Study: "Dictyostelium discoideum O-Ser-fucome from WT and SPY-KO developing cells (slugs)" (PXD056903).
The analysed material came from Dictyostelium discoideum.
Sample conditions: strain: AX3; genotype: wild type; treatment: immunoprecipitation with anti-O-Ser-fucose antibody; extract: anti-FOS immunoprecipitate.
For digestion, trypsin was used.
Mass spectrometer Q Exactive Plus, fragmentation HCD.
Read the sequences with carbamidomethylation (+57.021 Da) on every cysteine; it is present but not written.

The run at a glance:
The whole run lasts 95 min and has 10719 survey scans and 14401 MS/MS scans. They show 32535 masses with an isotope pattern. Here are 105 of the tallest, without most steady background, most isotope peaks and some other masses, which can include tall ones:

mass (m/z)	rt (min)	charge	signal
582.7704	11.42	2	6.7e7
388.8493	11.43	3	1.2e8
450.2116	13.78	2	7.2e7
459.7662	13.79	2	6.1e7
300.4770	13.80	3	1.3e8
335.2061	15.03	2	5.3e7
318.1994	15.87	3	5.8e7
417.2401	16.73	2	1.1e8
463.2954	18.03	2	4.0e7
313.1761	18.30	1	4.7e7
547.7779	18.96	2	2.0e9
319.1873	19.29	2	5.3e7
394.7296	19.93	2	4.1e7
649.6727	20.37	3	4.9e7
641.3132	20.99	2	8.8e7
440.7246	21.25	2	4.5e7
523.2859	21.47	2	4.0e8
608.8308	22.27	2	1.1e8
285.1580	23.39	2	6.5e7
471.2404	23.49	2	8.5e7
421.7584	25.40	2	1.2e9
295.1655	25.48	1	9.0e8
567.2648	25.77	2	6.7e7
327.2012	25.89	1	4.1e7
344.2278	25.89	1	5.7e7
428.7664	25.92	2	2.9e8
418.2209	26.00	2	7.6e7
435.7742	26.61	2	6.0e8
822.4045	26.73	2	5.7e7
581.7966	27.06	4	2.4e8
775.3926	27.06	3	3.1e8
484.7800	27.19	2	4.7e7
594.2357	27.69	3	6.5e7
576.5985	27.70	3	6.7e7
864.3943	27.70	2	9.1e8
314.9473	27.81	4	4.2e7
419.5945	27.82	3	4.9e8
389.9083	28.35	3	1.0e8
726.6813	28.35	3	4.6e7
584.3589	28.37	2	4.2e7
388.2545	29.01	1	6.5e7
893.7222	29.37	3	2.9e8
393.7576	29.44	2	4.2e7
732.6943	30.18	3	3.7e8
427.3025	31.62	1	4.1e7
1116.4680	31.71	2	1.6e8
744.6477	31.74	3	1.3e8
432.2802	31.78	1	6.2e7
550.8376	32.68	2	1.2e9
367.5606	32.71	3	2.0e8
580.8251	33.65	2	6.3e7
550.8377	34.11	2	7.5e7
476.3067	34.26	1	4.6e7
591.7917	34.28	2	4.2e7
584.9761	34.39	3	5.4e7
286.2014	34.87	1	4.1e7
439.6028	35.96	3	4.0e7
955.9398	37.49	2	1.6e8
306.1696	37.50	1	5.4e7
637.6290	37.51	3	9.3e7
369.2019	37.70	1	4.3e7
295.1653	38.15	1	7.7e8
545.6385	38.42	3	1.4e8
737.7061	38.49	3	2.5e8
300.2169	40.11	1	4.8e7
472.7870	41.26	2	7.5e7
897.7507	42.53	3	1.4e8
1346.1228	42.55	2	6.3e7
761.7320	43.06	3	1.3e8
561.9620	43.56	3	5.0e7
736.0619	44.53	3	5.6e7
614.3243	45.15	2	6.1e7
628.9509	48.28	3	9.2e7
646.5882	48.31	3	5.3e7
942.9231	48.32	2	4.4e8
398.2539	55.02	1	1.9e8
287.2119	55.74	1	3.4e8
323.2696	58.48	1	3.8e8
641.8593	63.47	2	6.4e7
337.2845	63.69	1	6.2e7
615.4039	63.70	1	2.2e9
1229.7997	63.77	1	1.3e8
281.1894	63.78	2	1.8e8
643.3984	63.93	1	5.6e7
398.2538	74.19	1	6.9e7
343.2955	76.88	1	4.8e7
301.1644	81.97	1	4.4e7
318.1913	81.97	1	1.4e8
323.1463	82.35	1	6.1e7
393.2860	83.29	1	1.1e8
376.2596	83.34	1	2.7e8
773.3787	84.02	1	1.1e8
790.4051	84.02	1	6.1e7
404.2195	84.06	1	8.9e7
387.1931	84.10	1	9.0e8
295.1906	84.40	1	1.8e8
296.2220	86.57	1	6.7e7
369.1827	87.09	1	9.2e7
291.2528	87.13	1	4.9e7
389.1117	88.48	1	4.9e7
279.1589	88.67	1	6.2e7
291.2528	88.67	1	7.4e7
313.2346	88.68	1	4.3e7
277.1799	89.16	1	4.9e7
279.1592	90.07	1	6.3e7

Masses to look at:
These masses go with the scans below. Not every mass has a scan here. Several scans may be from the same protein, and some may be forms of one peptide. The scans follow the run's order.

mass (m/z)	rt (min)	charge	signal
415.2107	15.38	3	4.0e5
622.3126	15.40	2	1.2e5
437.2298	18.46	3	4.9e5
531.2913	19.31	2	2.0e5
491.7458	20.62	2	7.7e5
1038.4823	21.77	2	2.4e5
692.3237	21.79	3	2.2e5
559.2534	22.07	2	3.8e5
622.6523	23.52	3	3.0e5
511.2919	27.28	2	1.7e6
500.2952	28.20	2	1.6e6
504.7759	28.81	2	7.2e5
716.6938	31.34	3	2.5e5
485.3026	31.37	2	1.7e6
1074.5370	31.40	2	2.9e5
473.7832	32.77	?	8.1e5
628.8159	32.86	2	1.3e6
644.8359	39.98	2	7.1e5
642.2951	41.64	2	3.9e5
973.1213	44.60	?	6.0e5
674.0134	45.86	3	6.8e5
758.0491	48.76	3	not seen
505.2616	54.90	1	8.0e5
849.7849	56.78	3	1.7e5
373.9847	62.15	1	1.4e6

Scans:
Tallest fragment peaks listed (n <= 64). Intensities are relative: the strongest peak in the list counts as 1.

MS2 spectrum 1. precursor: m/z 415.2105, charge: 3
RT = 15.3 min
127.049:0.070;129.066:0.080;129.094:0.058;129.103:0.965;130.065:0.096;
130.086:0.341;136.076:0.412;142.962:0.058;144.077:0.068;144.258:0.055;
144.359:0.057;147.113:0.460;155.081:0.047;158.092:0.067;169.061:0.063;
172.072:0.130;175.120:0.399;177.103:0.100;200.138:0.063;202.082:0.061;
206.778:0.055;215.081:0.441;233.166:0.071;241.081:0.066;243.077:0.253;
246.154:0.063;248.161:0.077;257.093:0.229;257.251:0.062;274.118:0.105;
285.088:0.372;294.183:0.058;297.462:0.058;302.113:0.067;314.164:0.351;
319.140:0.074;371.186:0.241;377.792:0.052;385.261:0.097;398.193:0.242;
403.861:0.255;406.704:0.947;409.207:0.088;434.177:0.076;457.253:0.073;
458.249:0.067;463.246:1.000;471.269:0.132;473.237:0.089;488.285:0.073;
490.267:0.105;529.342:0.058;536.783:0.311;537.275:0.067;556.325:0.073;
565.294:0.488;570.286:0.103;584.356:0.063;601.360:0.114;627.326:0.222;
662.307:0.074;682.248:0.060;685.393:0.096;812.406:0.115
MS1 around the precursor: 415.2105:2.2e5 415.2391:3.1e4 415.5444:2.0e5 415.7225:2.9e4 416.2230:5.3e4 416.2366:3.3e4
Match: NGFLANHQNTK - secure, 99%
From: WD40-like domain-containing protein (DDB_G0289701, Q54H52)
Ion assignments: y1 +K at 147.11 | y2 +T at 248.16 | y4 +QN at 490.27 | y5 +H at 627.33 | y5++ at 314.16 | y6++ +N at 371.19 | y7 +A at 812.41 | y7++ at 406.70 | y8++ +L at 463.25 | y9++ +F at 536.78 | y10++ +G at 565.29 | b2 +NG at 172.07 | b3 +F at 319.14 | y1-H2O at 129.10 | y1-NH3 at 130.09 | y4-NH3 at 473.24 | y7-NH3++ at 398.19 | b3-NH3 at 302.11 | a2 at 144.08 | parent-H2O+++ at 409.21

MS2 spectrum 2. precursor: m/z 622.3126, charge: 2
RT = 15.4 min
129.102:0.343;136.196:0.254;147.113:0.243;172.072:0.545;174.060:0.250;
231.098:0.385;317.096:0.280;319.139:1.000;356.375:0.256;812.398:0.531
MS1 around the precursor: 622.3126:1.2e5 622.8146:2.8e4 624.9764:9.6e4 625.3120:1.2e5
Same neutral mass as scan 1, at another charge and at about the same time. Shared peaks include scan 1's b2, b3, y1 and y7.
Match: NGFLANHQNTK - probable, 90%
From: WD40-like domain-containing protein (DDB_G0289701, Q54H52)
Ion assignments: y1 +K at 147.11 | y7 at 812.40 | b2 +NG at 172.07 | b3 +F at 319.14 | y1-H2O at 129.10

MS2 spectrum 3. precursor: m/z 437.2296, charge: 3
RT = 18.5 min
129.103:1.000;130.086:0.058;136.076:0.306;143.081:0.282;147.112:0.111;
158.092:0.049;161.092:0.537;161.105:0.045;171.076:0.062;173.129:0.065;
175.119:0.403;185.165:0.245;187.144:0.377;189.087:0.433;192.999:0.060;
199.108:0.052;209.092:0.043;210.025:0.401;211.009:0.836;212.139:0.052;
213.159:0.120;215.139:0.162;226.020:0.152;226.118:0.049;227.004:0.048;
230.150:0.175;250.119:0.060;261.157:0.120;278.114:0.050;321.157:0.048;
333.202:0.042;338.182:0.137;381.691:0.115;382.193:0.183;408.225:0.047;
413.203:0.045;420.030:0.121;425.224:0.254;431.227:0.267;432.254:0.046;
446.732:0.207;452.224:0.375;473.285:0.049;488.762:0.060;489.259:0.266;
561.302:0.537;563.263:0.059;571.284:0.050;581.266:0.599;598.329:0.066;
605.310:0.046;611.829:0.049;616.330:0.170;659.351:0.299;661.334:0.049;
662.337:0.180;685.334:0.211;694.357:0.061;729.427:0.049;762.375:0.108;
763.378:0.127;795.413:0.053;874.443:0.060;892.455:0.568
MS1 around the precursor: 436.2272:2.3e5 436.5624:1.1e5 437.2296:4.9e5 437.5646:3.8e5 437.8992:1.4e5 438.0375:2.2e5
Match: STTKPTIENYR - secure, 99%
From: WD40-like domain-containing protein (DDB_G0289701, Q54H52)
Ion assignments: y1 +R at 175.12 | y2 +Y at 338.18 | y3 +N at 452.22 | y4 +E at 581.27 | y5 +I at 694.36 | y6 +T at 795.41 | y7 +P at 892.46 | y7++ at 446.73 | y9++ +TK at 561.30 | y10++ +T at 611.83 | b2 +ST at 189.09 | b6 at 616.33 | b7 +I at 729.43 | y1-NH3 at 158.09 | y2-NH3 at 321.16 | y4-H2O at 563.26 | y7-H2O at 874.44 | b2-H2O at 171.08 | b6-H2O at 598.33 | a2 at 161.09 | parent-H2O+++ at 431.23 | internal-TI-CO at 187.14 | internal-PT at 199.11 | internal-TK-H2O at 212.14 | internal-TI at 215.14 | internal-TK at 230.15 | internal-NY-CO at 250.12 | internal-NY at 278.11 | imm(Y) at 136.08

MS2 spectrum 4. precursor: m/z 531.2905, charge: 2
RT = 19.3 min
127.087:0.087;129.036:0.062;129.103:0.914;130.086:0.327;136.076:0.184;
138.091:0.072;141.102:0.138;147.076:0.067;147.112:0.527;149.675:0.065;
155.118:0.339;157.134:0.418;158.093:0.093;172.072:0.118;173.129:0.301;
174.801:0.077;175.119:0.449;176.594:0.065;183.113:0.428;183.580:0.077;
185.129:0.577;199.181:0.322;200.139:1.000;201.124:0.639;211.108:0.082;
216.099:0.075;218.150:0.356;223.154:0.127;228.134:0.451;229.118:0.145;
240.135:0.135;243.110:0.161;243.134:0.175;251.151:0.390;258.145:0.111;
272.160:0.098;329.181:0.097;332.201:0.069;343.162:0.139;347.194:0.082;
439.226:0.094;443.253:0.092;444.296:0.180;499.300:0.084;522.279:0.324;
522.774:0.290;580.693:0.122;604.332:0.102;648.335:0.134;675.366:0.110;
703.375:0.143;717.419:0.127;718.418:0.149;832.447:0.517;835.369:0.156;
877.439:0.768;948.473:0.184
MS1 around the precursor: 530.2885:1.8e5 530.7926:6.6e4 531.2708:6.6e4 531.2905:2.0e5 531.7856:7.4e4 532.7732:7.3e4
Match: NLDLEKEAK with an M+2 precursor - secure, 99%
From: WD40-like domain-containing protein (DDB_G0289701, Q54H52)
Ion assignments: y1 +K at 147.11 | y2 +A at 218.15 | y3 +E at 347.19 | y5 +EK at 604.33 | y6 +L at 717.42 | y7 +D at 832.45 | b2 +NL at 228.13 | b3 +D at 343.16 | y1-H2O at 129.10 | y1-NH3 at 130.09 | y2-NH3 at 201.12 | y3-H2O at 329.18 | b2-NH3 at 211.11 | b4-NH3 at 439.23 | a2 at 200.14 | y6 isotope at 718.42

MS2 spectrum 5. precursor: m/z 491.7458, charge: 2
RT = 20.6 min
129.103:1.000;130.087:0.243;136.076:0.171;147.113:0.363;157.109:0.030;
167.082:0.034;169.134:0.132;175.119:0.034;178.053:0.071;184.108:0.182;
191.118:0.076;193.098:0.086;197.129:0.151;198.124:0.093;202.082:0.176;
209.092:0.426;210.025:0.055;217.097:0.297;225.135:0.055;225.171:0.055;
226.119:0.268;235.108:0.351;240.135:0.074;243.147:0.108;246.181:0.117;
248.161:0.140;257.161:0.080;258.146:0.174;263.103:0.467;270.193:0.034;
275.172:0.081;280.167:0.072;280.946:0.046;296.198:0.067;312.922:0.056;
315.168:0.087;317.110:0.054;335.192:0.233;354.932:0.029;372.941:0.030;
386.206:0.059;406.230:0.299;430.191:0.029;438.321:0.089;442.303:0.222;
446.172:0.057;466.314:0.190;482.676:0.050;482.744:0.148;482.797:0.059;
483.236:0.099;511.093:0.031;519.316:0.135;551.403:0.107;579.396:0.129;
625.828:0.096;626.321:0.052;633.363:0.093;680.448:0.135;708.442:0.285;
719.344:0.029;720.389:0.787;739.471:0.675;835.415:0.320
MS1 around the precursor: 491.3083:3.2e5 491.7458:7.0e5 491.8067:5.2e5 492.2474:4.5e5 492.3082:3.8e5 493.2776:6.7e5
Match: FDSNIASTK - secure, 99%
From: WD40-like domain-containing protein (DDB_G0289701, Q54H52)
Ion assignments: y1 +K at 147.11 | y2 +T at 248.16 | y3 +S at 335.19 | y4 +A at 406.23 | y5 +I at 519.32 | y6 +N at 633.36 | y7 +S at 720.39 | y8 +D at 835.42 | b2 +FD at 263.10 | y1-H2O at 129.10 | y1-NH3 at 130.09 | b4-H2O at 446.17 | a2 at 235.11 | parent-H2O++ at 482.74 | parent-NH3++ at 483.24 | internal-SNI at 315.17 | internal-DSN at 317.11 | internal-SNIA at 386.21 | internal-DSNI at 430.19

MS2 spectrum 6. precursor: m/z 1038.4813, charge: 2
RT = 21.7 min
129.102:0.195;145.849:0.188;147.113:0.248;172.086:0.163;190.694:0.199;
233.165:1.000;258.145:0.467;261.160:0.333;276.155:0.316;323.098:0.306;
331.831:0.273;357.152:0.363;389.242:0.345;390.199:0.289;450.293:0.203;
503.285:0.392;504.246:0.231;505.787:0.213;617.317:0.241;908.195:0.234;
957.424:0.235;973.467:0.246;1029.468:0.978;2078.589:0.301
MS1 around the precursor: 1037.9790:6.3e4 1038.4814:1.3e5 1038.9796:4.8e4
Match: FLENNQNNQNNQNNIEK with an M+1 precursor - secure, 98%
From: WD40-like domain-containing protein (DDB_G0289701, Q54H52)
Ion assignments: y1 +K at 147.11 | y2 +E at 276.16 | y3 +I at 389.24 | y4 +N at 503.29 | y5 +N at 617.32 | y8 +NNQ at 973.47 | b2 +FL at 261.16 | b3 +E at 390.20 | b4 +N at 504.25 | y1-H2O at 129.10 | y2-H2O at 258.15 | b8-NH3 at 957.42 | a2 at 233.17 | parent-NH3++ at 1029.47 | internal-NNQ at 357.15

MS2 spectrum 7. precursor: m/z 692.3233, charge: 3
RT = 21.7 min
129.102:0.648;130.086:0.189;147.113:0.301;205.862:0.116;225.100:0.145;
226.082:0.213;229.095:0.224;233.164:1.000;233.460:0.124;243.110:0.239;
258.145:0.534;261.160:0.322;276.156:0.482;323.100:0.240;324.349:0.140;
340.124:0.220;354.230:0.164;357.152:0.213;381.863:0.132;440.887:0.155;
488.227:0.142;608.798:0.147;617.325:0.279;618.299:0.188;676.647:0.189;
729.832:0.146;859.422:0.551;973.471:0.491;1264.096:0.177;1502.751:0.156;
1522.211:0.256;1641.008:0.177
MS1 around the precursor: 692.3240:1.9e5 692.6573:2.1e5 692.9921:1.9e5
Match: FLENNQNNQNNQNNIEK - probable, 90%
From: WD40-like domain-containing protein (DDB_G0289701, Q54H52)
Ion assignments: y1 +K at 147.11 | y2 +E at 276.16 | y5 +NNI at 617.33 | y7 +NQ at 859.42 | y8 +N at 973.47 | b2 +FL at 261.16 | b5 +ENN at 618.30 | y1-H2O at 129.10 | y1-NH3 at 130.09 | y2-H2O at 258.15 | a2 at 233.16 | internal-NN at 229.10 | internal-NQ at 243.11 | internal-NNQ at 357.15

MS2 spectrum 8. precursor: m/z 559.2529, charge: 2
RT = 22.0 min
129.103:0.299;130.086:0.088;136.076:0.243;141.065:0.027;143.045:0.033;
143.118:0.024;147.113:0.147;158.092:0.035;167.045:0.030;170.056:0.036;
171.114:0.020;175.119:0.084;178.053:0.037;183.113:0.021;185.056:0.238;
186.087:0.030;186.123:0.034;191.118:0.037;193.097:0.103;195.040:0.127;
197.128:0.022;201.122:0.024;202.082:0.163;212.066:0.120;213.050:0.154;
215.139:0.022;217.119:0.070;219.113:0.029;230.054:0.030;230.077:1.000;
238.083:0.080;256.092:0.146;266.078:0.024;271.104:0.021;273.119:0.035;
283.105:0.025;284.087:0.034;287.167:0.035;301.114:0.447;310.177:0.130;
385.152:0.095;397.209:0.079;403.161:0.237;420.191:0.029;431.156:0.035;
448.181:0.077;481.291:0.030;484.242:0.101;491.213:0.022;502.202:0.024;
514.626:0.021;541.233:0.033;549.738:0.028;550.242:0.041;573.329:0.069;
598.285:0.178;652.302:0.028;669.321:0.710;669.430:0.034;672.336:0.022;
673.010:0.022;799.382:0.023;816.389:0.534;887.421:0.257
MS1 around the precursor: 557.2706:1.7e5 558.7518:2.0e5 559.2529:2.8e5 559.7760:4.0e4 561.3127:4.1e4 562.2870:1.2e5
Match: DNAFANSSYK with an M+1 precursor - secure, 99%
From: WD40-like domain-containing protein (DDB_G0289701, Q54H52)
Ion assignments: y1 +K at 147.11 | y2 +Y at 310.18 | y3 +S at 397.21 | y4 +S at 484.24 | y5 +N at 598.29 | y6 +A at 669.32 | y7 +F at 816.39 | y8 +A at 887.42 | b2 +DN at 230.08 | b3 +A at 301.11 | b4 +F at 448.18 | y1-H2O at 129.10 | y1-NH3 at 130.09 | b2-H2O at 212.07 | b2-NH3 at 213.05 | b3-H2O at 283.11 | b3-NH3 at 284.09 | b4-NH3 at 431.16 | a2 at 202.08 | a3 at 273.12 | a4 at 420.19 | parent-NH3++ at 550.24 | internal-NA-CO at 158.09 | internal-NA at 186.09 | internal-AF-CO at 191.12 | internal-AF at 219.11 | imm(Y) at 136.08

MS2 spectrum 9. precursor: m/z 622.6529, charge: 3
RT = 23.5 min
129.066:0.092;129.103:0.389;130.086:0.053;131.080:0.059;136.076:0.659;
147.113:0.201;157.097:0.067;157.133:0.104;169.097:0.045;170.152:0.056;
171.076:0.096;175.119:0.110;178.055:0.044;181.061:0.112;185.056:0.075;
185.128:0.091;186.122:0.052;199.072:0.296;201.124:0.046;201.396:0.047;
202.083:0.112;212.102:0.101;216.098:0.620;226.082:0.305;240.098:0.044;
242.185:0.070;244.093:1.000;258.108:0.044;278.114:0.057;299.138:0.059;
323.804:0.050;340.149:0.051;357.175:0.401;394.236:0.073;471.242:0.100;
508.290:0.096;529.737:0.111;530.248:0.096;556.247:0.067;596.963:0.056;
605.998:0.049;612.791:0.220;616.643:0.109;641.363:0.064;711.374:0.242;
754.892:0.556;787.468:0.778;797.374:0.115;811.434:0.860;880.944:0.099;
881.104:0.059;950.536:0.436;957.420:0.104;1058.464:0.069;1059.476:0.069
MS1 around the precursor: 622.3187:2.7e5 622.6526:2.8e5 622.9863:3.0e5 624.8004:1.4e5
Match: NELSGNSNVYPNSTLKK with an M+1 precursor - probable, 90%
From: WD40-like domain-containing protein (DDB_G0289701, Q54H52)
Ion assignments: y1 +K at 147.11 | y7 at 787.47 | y7++ at 394.24 | y8 +Y at 950.54 | y13++ at 711.37 | y14++ +S at 754.89 | y15++ +L at 811.43 | b2 +NE at 244.09 | b3 +L at 357.18 | y1-H2O at 129.10 | y1-NH3 at 130.09 | b2-H2O at 226.08 | b3-NH3 at 340.15 | a2 at 216.10 | parent-NH3+++ at 616.64 | internal-LS at 201.12 | internal-NS at 202.08 | internal-PN at 212.10 | internal-LK at 242.19 | internal-PNSTLK at 641.36 | imm(Y) at 136.08

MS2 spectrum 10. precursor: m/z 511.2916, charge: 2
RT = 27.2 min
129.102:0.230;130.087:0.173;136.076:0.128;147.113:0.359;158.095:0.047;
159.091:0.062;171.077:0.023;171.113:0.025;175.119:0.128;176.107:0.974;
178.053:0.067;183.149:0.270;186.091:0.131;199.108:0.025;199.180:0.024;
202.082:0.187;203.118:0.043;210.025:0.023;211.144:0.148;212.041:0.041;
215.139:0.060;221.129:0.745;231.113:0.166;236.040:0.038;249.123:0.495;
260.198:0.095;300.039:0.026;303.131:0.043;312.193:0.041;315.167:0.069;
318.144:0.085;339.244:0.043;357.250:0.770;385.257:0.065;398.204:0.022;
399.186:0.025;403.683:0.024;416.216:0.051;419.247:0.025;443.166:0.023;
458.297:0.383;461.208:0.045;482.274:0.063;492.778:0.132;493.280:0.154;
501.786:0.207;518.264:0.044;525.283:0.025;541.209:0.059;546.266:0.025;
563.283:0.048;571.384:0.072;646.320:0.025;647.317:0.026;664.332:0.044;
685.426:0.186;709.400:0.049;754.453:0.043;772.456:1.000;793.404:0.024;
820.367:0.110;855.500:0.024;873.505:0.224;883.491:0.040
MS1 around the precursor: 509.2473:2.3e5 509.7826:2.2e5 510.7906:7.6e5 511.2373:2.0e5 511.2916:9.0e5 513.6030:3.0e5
Match: FTSNITPIK with an M+1 precursor - secure, 99%
From: WD40-like domain-containing protein (DDB_G0289701, Q54H52)
Ion assignments: y1 +K at 147.11 | y2 +I at 260.20 | y3 +P at 357.25 | y4 +T at 458.30 | y5 +I at 571.38 | y6 +N at 685.43 | y7 +S at 772.46 | y8 +T at 873.51 | b2 +FT at 249.12 | b5 +SNI at 563.28 | b6 +T at 664.33 | y1-H2O at 129.10 | y1-NH3 at 130.09 | y7-H2O at 754.45 | y8-H2O at 855.50 | b2-H2O at 231.11 | b3-H2O at 318.14 | b6-H2O at 646.32 | a2 at 221.13 | parent-H2O++ at 501.79 | internal-TP-CO at 171.11 | internal-PI-CO at 183.15 | internal-TP at 199.11 | internal-SN at 202.08 | internal-PI at 211.14 | internal-IT at 215.14 | internal-TSN at 303.13 | internal-ITP at 312.19 | internal-SNI at 315.17 | internal-TSNI at 416.22

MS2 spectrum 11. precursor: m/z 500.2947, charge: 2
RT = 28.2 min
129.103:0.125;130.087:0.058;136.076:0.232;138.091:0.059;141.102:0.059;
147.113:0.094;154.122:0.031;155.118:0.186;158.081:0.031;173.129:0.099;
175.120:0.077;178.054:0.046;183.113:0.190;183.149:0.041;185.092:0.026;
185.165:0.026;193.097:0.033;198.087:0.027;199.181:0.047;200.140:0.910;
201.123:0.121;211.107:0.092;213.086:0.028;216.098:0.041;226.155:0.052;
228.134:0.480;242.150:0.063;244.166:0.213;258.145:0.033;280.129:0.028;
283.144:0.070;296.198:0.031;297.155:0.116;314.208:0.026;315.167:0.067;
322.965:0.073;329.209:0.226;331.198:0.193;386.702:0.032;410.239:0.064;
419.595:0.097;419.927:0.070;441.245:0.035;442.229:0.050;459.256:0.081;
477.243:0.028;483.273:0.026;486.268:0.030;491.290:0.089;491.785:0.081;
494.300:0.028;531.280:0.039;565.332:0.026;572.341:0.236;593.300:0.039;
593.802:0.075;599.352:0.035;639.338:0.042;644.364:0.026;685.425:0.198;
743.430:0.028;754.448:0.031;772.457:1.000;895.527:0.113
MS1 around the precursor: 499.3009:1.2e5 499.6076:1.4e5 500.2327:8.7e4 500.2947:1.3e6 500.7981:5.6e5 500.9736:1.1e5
Match: NLSIIQSPK - secure, 99%
From: WD40-like domain-containing protein (DDB_G0289701, Q54H52)
Ion assignments: y1 +K at 147.11 | y2 +P at 244.17 | y3 +S at 331.20 | y4 +Q at 459.26 | y5 +I at 572.34 | y6 +I at 685.43 | y7 +S at 772.46 | b2 +NL at 228.13 | b3 +S at 315.17 | y1-H2O at 129.10 | y1-NH3 at 130.09 | y2-H2O at 226.16 | y4-H2O at 441.25 | y4-NH3 at 442.23 | y7-H2O at 754.45 | b2-NH3 at 211.11 | b3-H2O at 297.16 | b4-H2O at 410.24 | a2 at 200.14 | parent-H2O++ at 491.29 | parent-NH3++ at 491.79 | internal-LS-CO at 173.13 | internal-LS-H2O at 183.11 | internal-SP at 185.09 | internal-QS-H2O at 198.09 | internal-LS at 201.12 | internal-QS at 216.10 | internal-IQ at 242.15 | internal-LSI-H2O at 296.20 | internal-LSI at 314.21

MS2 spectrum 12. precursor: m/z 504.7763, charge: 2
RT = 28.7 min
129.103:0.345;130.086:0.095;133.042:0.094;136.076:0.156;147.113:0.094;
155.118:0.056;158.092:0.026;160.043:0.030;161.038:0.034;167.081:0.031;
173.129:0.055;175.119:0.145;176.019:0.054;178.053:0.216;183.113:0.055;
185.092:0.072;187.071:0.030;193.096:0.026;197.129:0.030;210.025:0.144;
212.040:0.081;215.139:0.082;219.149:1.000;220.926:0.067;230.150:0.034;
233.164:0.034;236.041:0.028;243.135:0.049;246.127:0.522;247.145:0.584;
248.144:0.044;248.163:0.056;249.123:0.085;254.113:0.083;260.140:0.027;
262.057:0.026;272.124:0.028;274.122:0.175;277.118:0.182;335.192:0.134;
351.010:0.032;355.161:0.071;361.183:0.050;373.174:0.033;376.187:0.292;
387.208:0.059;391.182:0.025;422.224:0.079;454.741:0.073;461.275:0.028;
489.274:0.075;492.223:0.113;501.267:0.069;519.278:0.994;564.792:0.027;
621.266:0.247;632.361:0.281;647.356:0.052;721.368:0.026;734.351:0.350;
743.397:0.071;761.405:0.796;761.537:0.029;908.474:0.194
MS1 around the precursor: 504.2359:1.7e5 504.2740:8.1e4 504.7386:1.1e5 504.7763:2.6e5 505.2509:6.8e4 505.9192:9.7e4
Match: VFEIPSSTK with an M+1 precursor - secure, 99%
From: WD40-like domain-containing protein (DDB_G0289701, Q54H52)
Ion assignments: y1 +K at 147.11 | y2 +T at 248.16 | y3 +S at 335.19 | y4 +S at 422.22 | y5 +P at 519.28 | y5++ at 260.14 | y6 +I at 632.36 | y7 +E at 761.41 | y8 +F at 908.47 | y8++ at 454.74 | b2 +VF at 247.15 | b3 +E at 376.19 | b4 +I at 489.27 | y1-H2O at 129.10 | y1-NH3 at 130.09 | y2-H2O at 230.15 | y5-H2O at 501.27 | y7-H2O at 743.40 | a2 at 219.15 | a4 at 461.28 | internal-PS-H2O at 167.08 | internal-PS at 185.09 | internal-EI-CO at 215.14 | internal-EI at 243.14 | internal-FE-CO at 249.12 | internal-PSS-H2O at 254.11 | internal-PSS at 272.12 | internal-FE at 277.12 | internal-PSST at 373.17

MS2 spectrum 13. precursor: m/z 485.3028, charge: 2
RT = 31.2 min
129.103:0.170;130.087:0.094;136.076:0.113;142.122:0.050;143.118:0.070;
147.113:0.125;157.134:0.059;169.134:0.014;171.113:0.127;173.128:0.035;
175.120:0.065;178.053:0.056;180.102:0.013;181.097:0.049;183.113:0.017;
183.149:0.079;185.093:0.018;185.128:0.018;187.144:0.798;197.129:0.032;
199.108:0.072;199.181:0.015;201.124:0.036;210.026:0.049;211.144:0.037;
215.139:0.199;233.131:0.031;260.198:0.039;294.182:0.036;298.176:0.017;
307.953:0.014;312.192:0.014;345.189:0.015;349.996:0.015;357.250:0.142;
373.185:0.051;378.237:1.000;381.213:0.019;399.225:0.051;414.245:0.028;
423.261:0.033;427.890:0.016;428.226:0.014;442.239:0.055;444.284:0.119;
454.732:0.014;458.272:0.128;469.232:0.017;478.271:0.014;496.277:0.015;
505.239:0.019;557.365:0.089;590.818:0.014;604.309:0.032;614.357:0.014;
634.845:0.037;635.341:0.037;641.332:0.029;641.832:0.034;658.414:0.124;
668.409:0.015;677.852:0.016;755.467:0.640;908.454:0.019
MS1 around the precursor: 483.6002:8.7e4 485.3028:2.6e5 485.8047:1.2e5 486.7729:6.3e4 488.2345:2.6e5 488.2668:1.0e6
Match: TIPTISPIK - secure, 99%
From: WD40-like domain-containing protein (DDB_G0289701, Q54H52)
Ion assignments: y1 +K at 147.11 | y2 +I at 260.20 | y3 +P at 357.25 | y4 +S at 444.28 | y5 +I at 557.37 | y6 +T at 658.41 | y7 +P at 755.47 | y7++ at 378.24 | b2 +TI at 215.14 | b3 +P at 312.19 | y1-H2O at 129.10 | y1-NH3 at 130.09 | b2-H2O at 197.13 | b3-H2O at 294.18 | a2 at 187.14 | internal-PT-CO at 171.11 | internal-IS-CO at 173.13 | internal-PT-H2O at 181.10 | internal-IS-H2O at 183.11 | internal-IP-CO at 183.15 | internal-SP at 185.09 | internal-PT at 199.11 | internal-IS at 201.12 | internal-IP at 211.14 | internal-ISP at 298.18 | internal-PTIS at 399.23 | internal-PTISP at 496.28

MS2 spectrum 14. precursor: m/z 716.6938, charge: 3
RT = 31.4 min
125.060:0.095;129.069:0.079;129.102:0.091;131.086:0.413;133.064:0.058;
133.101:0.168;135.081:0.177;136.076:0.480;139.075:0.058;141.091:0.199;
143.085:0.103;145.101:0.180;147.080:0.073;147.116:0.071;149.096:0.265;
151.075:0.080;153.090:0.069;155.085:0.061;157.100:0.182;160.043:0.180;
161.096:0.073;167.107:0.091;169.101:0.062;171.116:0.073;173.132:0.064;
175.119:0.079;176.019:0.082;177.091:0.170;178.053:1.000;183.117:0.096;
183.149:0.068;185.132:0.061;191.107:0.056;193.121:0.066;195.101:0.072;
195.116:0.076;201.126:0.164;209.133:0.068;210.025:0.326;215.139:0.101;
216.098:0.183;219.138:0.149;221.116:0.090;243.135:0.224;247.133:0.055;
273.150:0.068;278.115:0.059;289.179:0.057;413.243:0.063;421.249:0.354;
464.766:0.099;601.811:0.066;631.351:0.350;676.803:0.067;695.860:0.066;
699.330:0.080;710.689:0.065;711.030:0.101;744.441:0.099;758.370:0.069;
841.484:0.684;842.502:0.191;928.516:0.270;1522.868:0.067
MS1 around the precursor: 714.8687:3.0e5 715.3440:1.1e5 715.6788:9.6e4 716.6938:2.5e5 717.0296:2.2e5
Match: IENTSNVYNGQSPISQQIR - probable, 90%
From: WD40-like domain-containing protein (DDB_G0289701, Q54H52)
Ion assignments: y1 +R at 175.12 | y5 at 631.35 | y6 +I at 744.44 | y7 +P at 841.48 | y7++ at 421.25 | y8 +S at 928.52 | y8++ at 464.77 | y12++ at 695.86 | b2 +IE at 243.14 | b7 at 758.37 | a2 at 215.14 | parent-H2O+++ at 710.69 | parent-NH3+++ at 711.03 | imm(Y) at 136.08

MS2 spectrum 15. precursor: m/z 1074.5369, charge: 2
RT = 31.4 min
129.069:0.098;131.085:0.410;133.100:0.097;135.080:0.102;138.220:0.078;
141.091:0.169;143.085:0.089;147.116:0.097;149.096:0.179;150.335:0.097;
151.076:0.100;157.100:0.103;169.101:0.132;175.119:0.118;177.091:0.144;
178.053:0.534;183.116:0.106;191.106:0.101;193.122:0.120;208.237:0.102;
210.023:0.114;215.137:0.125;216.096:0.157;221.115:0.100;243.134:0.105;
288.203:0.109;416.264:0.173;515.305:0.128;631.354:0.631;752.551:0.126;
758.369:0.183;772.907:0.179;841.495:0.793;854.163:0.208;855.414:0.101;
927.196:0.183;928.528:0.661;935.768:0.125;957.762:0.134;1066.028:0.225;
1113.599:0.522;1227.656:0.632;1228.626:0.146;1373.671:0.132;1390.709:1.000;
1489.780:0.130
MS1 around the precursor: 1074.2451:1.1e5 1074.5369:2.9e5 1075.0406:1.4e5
The same neutral mass as scan 14, at another charge and at about the same time. Shared peaks include scan 14's b2, b7, y1, y5, y7 and y8.
Match: IENTSNVYNGQSPISQQIR - secure, 99%
From: WD40-like domain-containing protein (DDB_G0289701, Q54H52)
Ion assignments: y1 +R at 175.12 | y2 +I at 288.20 | y3 +Q at 416.26 | y5 +SQ at 631.35 | y7 +PI at 841.50 | y8 +S at 928.53 | y10 +GQ at 1113.60 | y11 +N at 1227.66 | y12 +Y at 1390.71 | y13 +V at 1489.78 | b2 +IE at 243.13 | b7 at 758.37 | y12-NH3 at 1373.67 | a2 at 215.14 | parent-NH3++ at 1066.03 | internal-NT at 216.10

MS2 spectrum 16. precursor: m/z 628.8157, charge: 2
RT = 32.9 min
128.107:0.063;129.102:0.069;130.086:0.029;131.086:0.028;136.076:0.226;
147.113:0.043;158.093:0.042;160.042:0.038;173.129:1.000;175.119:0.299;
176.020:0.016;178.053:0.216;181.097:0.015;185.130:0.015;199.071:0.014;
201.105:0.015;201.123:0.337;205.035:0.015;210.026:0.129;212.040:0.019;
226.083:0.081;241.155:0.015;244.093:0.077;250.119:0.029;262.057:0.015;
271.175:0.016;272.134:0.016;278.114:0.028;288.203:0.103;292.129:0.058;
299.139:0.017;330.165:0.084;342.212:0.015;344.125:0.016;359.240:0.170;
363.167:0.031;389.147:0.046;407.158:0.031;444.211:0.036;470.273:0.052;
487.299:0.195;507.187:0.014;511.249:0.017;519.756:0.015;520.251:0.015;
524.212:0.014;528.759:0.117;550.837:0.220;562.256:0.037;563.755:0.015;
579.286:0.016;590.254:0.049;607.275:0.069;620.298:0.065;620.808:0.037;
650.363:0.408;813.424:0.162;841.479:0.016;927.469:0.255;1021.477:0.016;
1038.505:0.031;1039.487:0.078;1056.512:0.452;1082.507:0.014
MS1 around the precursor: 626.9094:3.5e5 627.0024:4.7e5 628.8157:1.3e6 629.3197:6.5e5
Match: SIENYYQAIR - secure, 99%
From: WD40-like domain-containing protein (DDB_G0289701, Q54H52)
Ion assignments: y1 +R at 175.12 | y2 +I at 288.20 | y3 +A at 359.24 | y4 +Q at 487.30 | y5 +Y at 650.36 | y6 +Y at 813.42 | y7 +N at 927.47 | y8 +E at 1056.51 | y8++ at 528.76 | b2 +SI at 201.12 | b3 +E at 330.17 | b4 +N at 444.21 | b5 +Y at 607.28 | b9 at 1082.51 | y1-NH3 at 158.09 | y2-NH3 at 271.18 | y3-NH3 at 342.21 | y4-NH3 at 470.27 | y8-H2O at 1038.51 | y8-NH3 at 1039.49 | y8-H2O++ at 519.76 | y8-NH3++ at 520.25 | a2 at 173.13 | parent-NH3++ at 620.30 | internal-AI at 185.13 | internal-EN-H2O at 226.08 | internal-EN at 244.09 | internal-NY-CO at 250.12 | internal-NY at 278.11 | internal-YQ at 292.13 | internal-YQA at 363.17 | internal-ENY-H2O at 389.15 | internal-ENY at 407.16 | imm(Y) at 136.08

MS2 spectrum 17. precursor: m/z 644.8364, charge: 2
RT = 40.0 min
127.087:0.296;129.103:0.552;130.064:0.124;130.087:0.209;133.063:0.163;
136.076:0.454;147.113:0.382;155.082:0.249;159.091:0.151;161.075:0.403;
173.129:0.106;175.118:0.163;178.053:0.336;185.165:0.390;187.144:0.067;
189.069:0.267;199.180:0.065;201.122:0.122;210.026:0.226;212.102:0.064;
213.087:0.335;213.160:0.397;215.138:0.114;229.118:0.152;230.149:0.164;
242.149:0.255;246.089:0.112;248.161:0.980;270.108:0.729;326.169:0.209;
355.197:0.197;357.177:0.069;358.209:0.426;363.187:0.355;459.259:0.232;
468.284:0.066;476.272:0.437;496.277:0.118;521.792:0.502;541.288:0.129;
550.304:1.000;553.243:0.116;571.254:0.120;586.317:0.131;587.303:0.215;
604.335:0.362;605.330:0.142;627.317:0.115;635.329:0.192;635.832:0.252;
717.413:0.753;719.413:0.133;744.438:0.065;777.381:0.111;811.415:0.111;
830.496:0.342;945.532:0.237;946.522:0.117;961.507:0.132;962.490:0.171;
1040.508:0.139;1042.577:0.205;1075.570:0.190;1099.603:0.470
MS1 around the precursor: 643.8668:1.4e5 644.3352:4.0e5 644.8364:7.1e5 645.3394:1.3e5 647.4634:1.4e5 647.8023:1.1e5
Match: GMGPDLLQLDTK with an M+1 precursor - secure, 99%
From: WD40-like domain-containing protein (DDB_G0289701, Q54H52)
Ion assignments: y1 +K at 147.11 | y2 +T at 248.16 | y3 +D at 363.19 | y4 +L at 476.27 | y5 +Q at 604.34 | y6 +L at 717.41 | y7 +L at 830.50 | y8 +D at 945.53 | y9 +P at 1042.58 | y9++ at 521.79 | y10 +G at 1099.60 | y10++ at 550.30 | b2 +GM at 189.07 | b3 +G at 246.09 | b6 +PDL at 571.25 | b10 at 1040.51 | y1-H2O at 129.10 | y1-NH3 at 130.09 | y2-H2O at 230.15 | y5-H2O at 586.32 | y5-NH3 at 587.30 | b6-H2O at 553.24 | a2 at 161.08 | parent-H2O++ at 635.33 | internal-GP-CO at 127.09 | internal-GP at 155.08 | internal-DL-CO at 201.12 | internal-PD at 213.09 | internal-DL at 229.12 | internal-LQ at 242.15 | internal-GPD at 270.11 | internal-PDL at 326.17 | internal-QLD at 357.18 | parent-H2O++ isotope at 635.83

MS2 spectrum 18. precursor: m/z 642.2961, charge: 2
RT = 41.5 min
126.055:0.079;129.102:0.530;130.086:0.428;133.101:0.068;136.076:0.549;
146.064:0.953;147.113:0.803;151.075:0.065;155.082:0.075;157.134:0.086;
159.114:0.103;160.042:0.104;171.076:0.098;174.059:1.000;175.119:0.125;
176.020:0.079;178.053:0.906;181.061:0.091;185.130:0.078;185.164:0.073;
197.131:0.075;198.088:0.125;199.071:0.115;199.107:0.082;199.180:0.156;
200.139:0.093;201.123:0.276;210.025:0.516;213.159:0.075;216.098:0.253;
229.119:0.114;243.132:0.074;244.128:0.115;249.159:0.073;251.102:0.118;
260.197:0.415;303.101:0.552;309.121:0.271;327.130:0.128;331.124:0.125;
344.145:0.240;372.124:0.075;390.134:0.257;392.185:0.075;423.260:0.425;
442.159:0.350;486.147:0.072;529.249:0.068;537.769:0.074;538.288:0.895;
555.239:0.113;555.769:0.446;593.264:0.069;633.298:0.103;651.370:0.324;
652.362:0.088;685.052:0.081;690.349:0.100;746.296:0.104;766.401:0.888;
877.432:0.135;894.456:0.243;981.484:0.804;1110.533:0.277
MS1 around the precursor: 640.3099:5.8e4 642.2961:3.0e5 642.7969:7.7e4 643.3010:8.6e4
Match: [+42.0106]-MESQDIDYLK - secure, 99%
From: WD40-like domain-containing protein (DDB_G0289701, Q54H52)
Ion assignments: y1 +K at 147.11 | y2 +L at 260.20 | y3 +Y at 423.26 | y4 +D at 538.29 | y5 +I at 651.37 | y6 +D at 766.40 | y7 +Q at 894.46 | y8 +S at 981.48 | y9 +E at 1110.53 | y9++ at 555.77 | b1 +[+42.0106]-M at 174.06 | b2 +E at 303.10 | b3 +S at 390.13 | b6 +QDI at 746.30 | y1-H2O at 129.10 | y1-NH3 at 130.09 | y7-NH3 at 877.43 | b3-H2O at 372.12 | a1 at 146.06 | parent-H2O++ at 633.30 | internal-SQ-H2O at 198.09 | internal-DI-CO at 201.12 | internal-SQ at 216.10 | internal-DI at 229.12 | internal-SQD at 331.12 | internal-DID at 344.15 | imm(Y) at 136.08

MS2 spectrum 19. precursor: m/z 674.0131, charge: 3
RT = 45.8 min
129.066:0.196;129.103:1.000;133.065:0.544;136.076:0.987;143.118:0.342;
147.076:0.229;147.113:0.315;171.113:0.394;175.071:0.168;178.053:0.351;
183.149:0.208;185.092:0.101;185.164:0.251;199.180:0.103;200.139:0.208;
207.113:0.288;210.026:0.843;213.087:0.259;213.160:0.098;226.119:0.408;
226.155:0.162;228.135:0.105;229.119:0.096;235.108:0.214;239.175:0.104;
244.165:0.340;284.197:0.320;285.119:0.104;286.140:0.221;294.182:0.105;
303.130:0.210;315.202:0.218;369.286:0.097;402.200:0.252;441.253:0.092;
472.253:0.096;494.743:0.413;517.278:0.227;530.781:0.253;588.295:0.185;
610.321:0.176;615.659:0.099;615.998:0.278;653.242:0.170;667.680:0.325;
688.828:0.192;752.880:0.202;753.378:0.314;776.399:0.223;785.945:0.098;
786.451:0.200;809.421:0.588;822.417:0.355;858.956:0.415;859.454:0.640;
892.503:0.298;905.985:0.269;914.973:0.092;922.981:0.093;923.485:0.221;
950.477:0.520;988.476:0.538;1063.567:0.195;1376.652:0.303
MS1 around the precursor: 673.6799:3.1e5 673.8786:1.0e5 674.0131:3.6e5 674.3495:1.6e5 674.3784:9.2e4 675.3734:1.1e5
Match: SSQVIKPQYPDFTSFFK with an M+1 precursor - secure, 99%
From: WD40-like domain-containing protein (DDB_G0289701, Q54H52)
Ion assignments: y1 +K at 147.11 | y2 +F at 294.18 | y3 +F at 441.25 | y6 +FTS at 776.40 | y8 +PD at 988.48 | y8++ at 494.74 | y11 +PQY at 1376.65 | y11++ at 688.83 | y12++ +K at 752.88 | y13++ +I at 809.42 | y14++ +V at 858.96 | y15++ +Q at 922.98 | y15+++ at 615.66 | b2 +SS at 175.07 | b3 +Q at 303.13 | b4 +V at 402.20 | y1-H2O at 129.10 | b3-H2O at 285.12 | a2 at 147.08 | parent-H2O+++ at 667.68 | internal-KPQY at 517.28 | imm(Y) at 136.08 | y15+++ isotope at 616.00 | y12++ isotope at 753.38 | y14++ isotope at 859.45 | y15++ isotope at 923.49

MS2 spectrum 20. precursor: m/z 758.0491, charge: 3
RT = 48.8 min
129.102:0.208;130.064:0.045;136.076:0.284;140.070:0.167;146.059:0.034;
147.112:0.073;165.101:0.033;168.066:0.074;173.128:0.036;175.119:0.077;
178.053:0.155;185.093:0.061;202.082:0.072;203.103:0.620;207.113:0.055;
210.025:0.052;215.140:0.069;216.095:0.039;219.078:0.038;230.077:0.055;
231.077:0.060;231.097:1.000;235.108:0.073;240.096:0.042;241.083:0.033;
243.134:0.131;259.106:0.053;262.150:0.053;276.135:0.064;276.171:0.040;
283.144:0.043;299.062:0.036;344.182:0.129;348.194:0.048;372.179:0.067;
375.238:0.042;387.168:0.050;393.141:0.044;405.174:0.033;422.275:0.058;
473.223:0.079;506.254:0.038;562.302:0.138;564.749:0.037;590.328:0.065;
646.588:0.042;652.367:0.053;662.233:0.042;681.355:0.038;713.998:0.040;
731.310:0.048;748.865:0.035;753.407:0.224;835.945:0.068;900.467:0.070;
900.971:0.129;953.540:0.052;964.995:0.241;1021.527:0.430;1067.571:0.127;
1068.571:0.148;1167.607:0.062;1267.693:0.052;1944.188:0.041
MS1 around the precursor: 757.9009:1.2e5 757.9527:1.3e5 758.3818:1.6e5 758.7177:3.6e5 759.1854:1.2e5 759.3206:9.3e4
Match: TEIEEFQQSINSLTTEFKK - secure, 99%
From: WD40-like domain-containing protein (DDB_G0289701, Q54H52)
Ion assignments: y1 +K at 147.11 | y3 +FK at 422.28 | y5 +TE at 652.37 | y6 +T at 753.41 | y8 +SL at 953.54 | y9 +N at 1067.57 | y11 +SI at 1267.69 | y14++ +FQQ at 835.95 | y15++ +E at 900.47 | y16++ +E at 965.00 | y17++ +I at 1021.53 | y17+++ at 681.36 | b2 +TE at 231.10 | b3 +I at 344.18 | b4 +E at 473.22 | y1-H2O at 129.10 | a2 at 203.10 | internal-NS at 202.08 | internal-LT at 215.14 | internal-EI at 243.13 | internal-FQ at 276.14 | internal-FK at 276.17 | internal-EIE at 372.18 | internal-EFQ-H2O at 387.17 | internal-EFQ at 405.17 | y15++ isotope at 900.97 | y9 isotope at 1068.57

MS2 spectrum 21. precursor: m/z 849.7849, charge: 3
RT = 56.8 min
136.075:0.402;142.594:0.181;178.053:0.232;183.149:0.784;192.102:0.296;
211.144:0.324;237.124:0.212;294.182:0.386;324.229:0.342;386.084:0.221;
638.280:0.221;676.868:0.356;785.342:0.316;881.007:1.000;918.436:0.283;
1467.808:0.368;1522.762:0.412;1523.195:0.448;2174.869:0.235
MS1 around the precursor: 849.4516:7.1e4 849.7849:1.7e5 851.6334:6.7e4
Match: YTTNGTFPPVPILLIVDDSAHFK with an M+2 precursor - uncertain, 60%; other - uncertain, 40%
From: WD40-like domain-containing protein (DDB_G0289701, Q54H52), if the peptide is right
Ion assignments: y2 +FK at 294.18 | y8 at 918.44 | y13 at 1467.81 | y16++ +PPV at 881.01 | b6 at 638.28 | b7 +F at 785.34 | a2 at 237.12 | internal-PI-CO at 183.15 | internal-PI at 211.14 | internal-PIL at 324.23 | imm(Y) at 136.08

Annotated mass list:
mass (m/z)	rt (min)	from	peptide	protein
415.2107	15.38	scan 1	NGFLANHQNTK	WD40-like domain-containing protein (Q54H52)
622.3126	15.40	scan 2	NGFLANHQNTK	WD40-like domain-containing protein (Q54H52)
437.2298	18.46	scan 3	STTKPTIENYR	WD40-like domain-containing protein (Q54H52)
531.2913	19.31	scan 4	NLDLEKEAK with an M+2 precursor	WD40-like domain-containing protein (Q54H52)
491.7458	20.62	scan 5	FDSNIASTK	WD40-like domain-containing protein (Q54H52)
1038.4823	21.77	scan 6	FLENNQNNQNNQNNIEK with an M+1 precursor	WD40-like domain-containing protein (Q54H52)
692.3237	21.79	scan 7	FLENNQNNQNNQNNIEK	WD40-like domain-containing protein (Q54H52)
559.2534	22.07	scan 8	DNAFANSSYK with an M+1 precursor	WD40-like domain-containing protein (Q54H52)
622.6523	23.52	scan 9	NELSGNSNVYPNSTLKK with an M+1 precursor	WD40-like domain-containing protein (Q54H52)
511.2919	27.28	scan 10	FTSNITPIK with an M+1 precursor	WD40-like domain-containing protein (Q54H52)
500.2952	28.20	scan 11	NLSIIQSPK	WD40-like domain-containing protein (Q54H52)
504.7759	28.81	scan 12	VFEIPSSTK with an M+1 precursor	WD40-like domain-containing protein (Q54H52)
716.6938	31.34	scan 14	IENTSNVYNGQSPISQQIR	WD40-like domain-containing protein (Q54H52)
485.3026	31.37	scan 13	TIPTISPIK	WD40-like domain-containing protein (Q54H52)
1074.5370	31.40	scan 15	IENTSNVYNGQSPISQQIR	WD40-like domain-containing protein (Q54H52)
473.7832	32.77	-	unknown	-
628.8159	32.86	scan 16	SIENYYQAIR	WD40-like domain-containing protein (Q54H52)
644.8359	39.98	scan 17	GMGPDLLQLDTK with an M+1 precursor	WD40-like domain-containing protein (Q54H52)
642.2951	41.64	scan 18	[+42.0106]-MESQDIDYLK	WD40-like domain-containing protein (Q54H52)
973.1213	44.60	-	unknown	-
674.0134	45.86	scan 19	SSQVIKPQYPDFTSFFK with an M+1 precursor	WD40-like domain-containing protein (Q54H52)
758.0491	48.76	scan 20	TEIEEFQQSINSLTTEFKK	WD40-like domain-containing protein (Q54H52)
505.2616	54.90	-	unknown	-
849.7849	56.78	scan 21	YTTNGTFPPVPILLIVDDSAHFK with an M+2 precursor (uncertain)	WD40-like domain-containing protein (Q54H52), if the peptide is right
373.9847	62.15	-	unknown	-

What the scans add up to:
- Scans 1, 2, 3, 4, 5, 6, 7, 8, 9, 10, 11, 12, 13, 14, 15, 16, 17, 18, 19 and 20: 17 peptides of WD40-like domain-containing protein (DDB_G0289701, Q54H52). These scans cover residues 1-10, 98-106, 156-164, 333-344, 421-429, 560-568, 624-640, 645-663, 668-677, 692-721, 796-812, 896-906, 928-944, 987-1005 and 1117-1125 of its 1704 residues. Scan 21 may belong here too.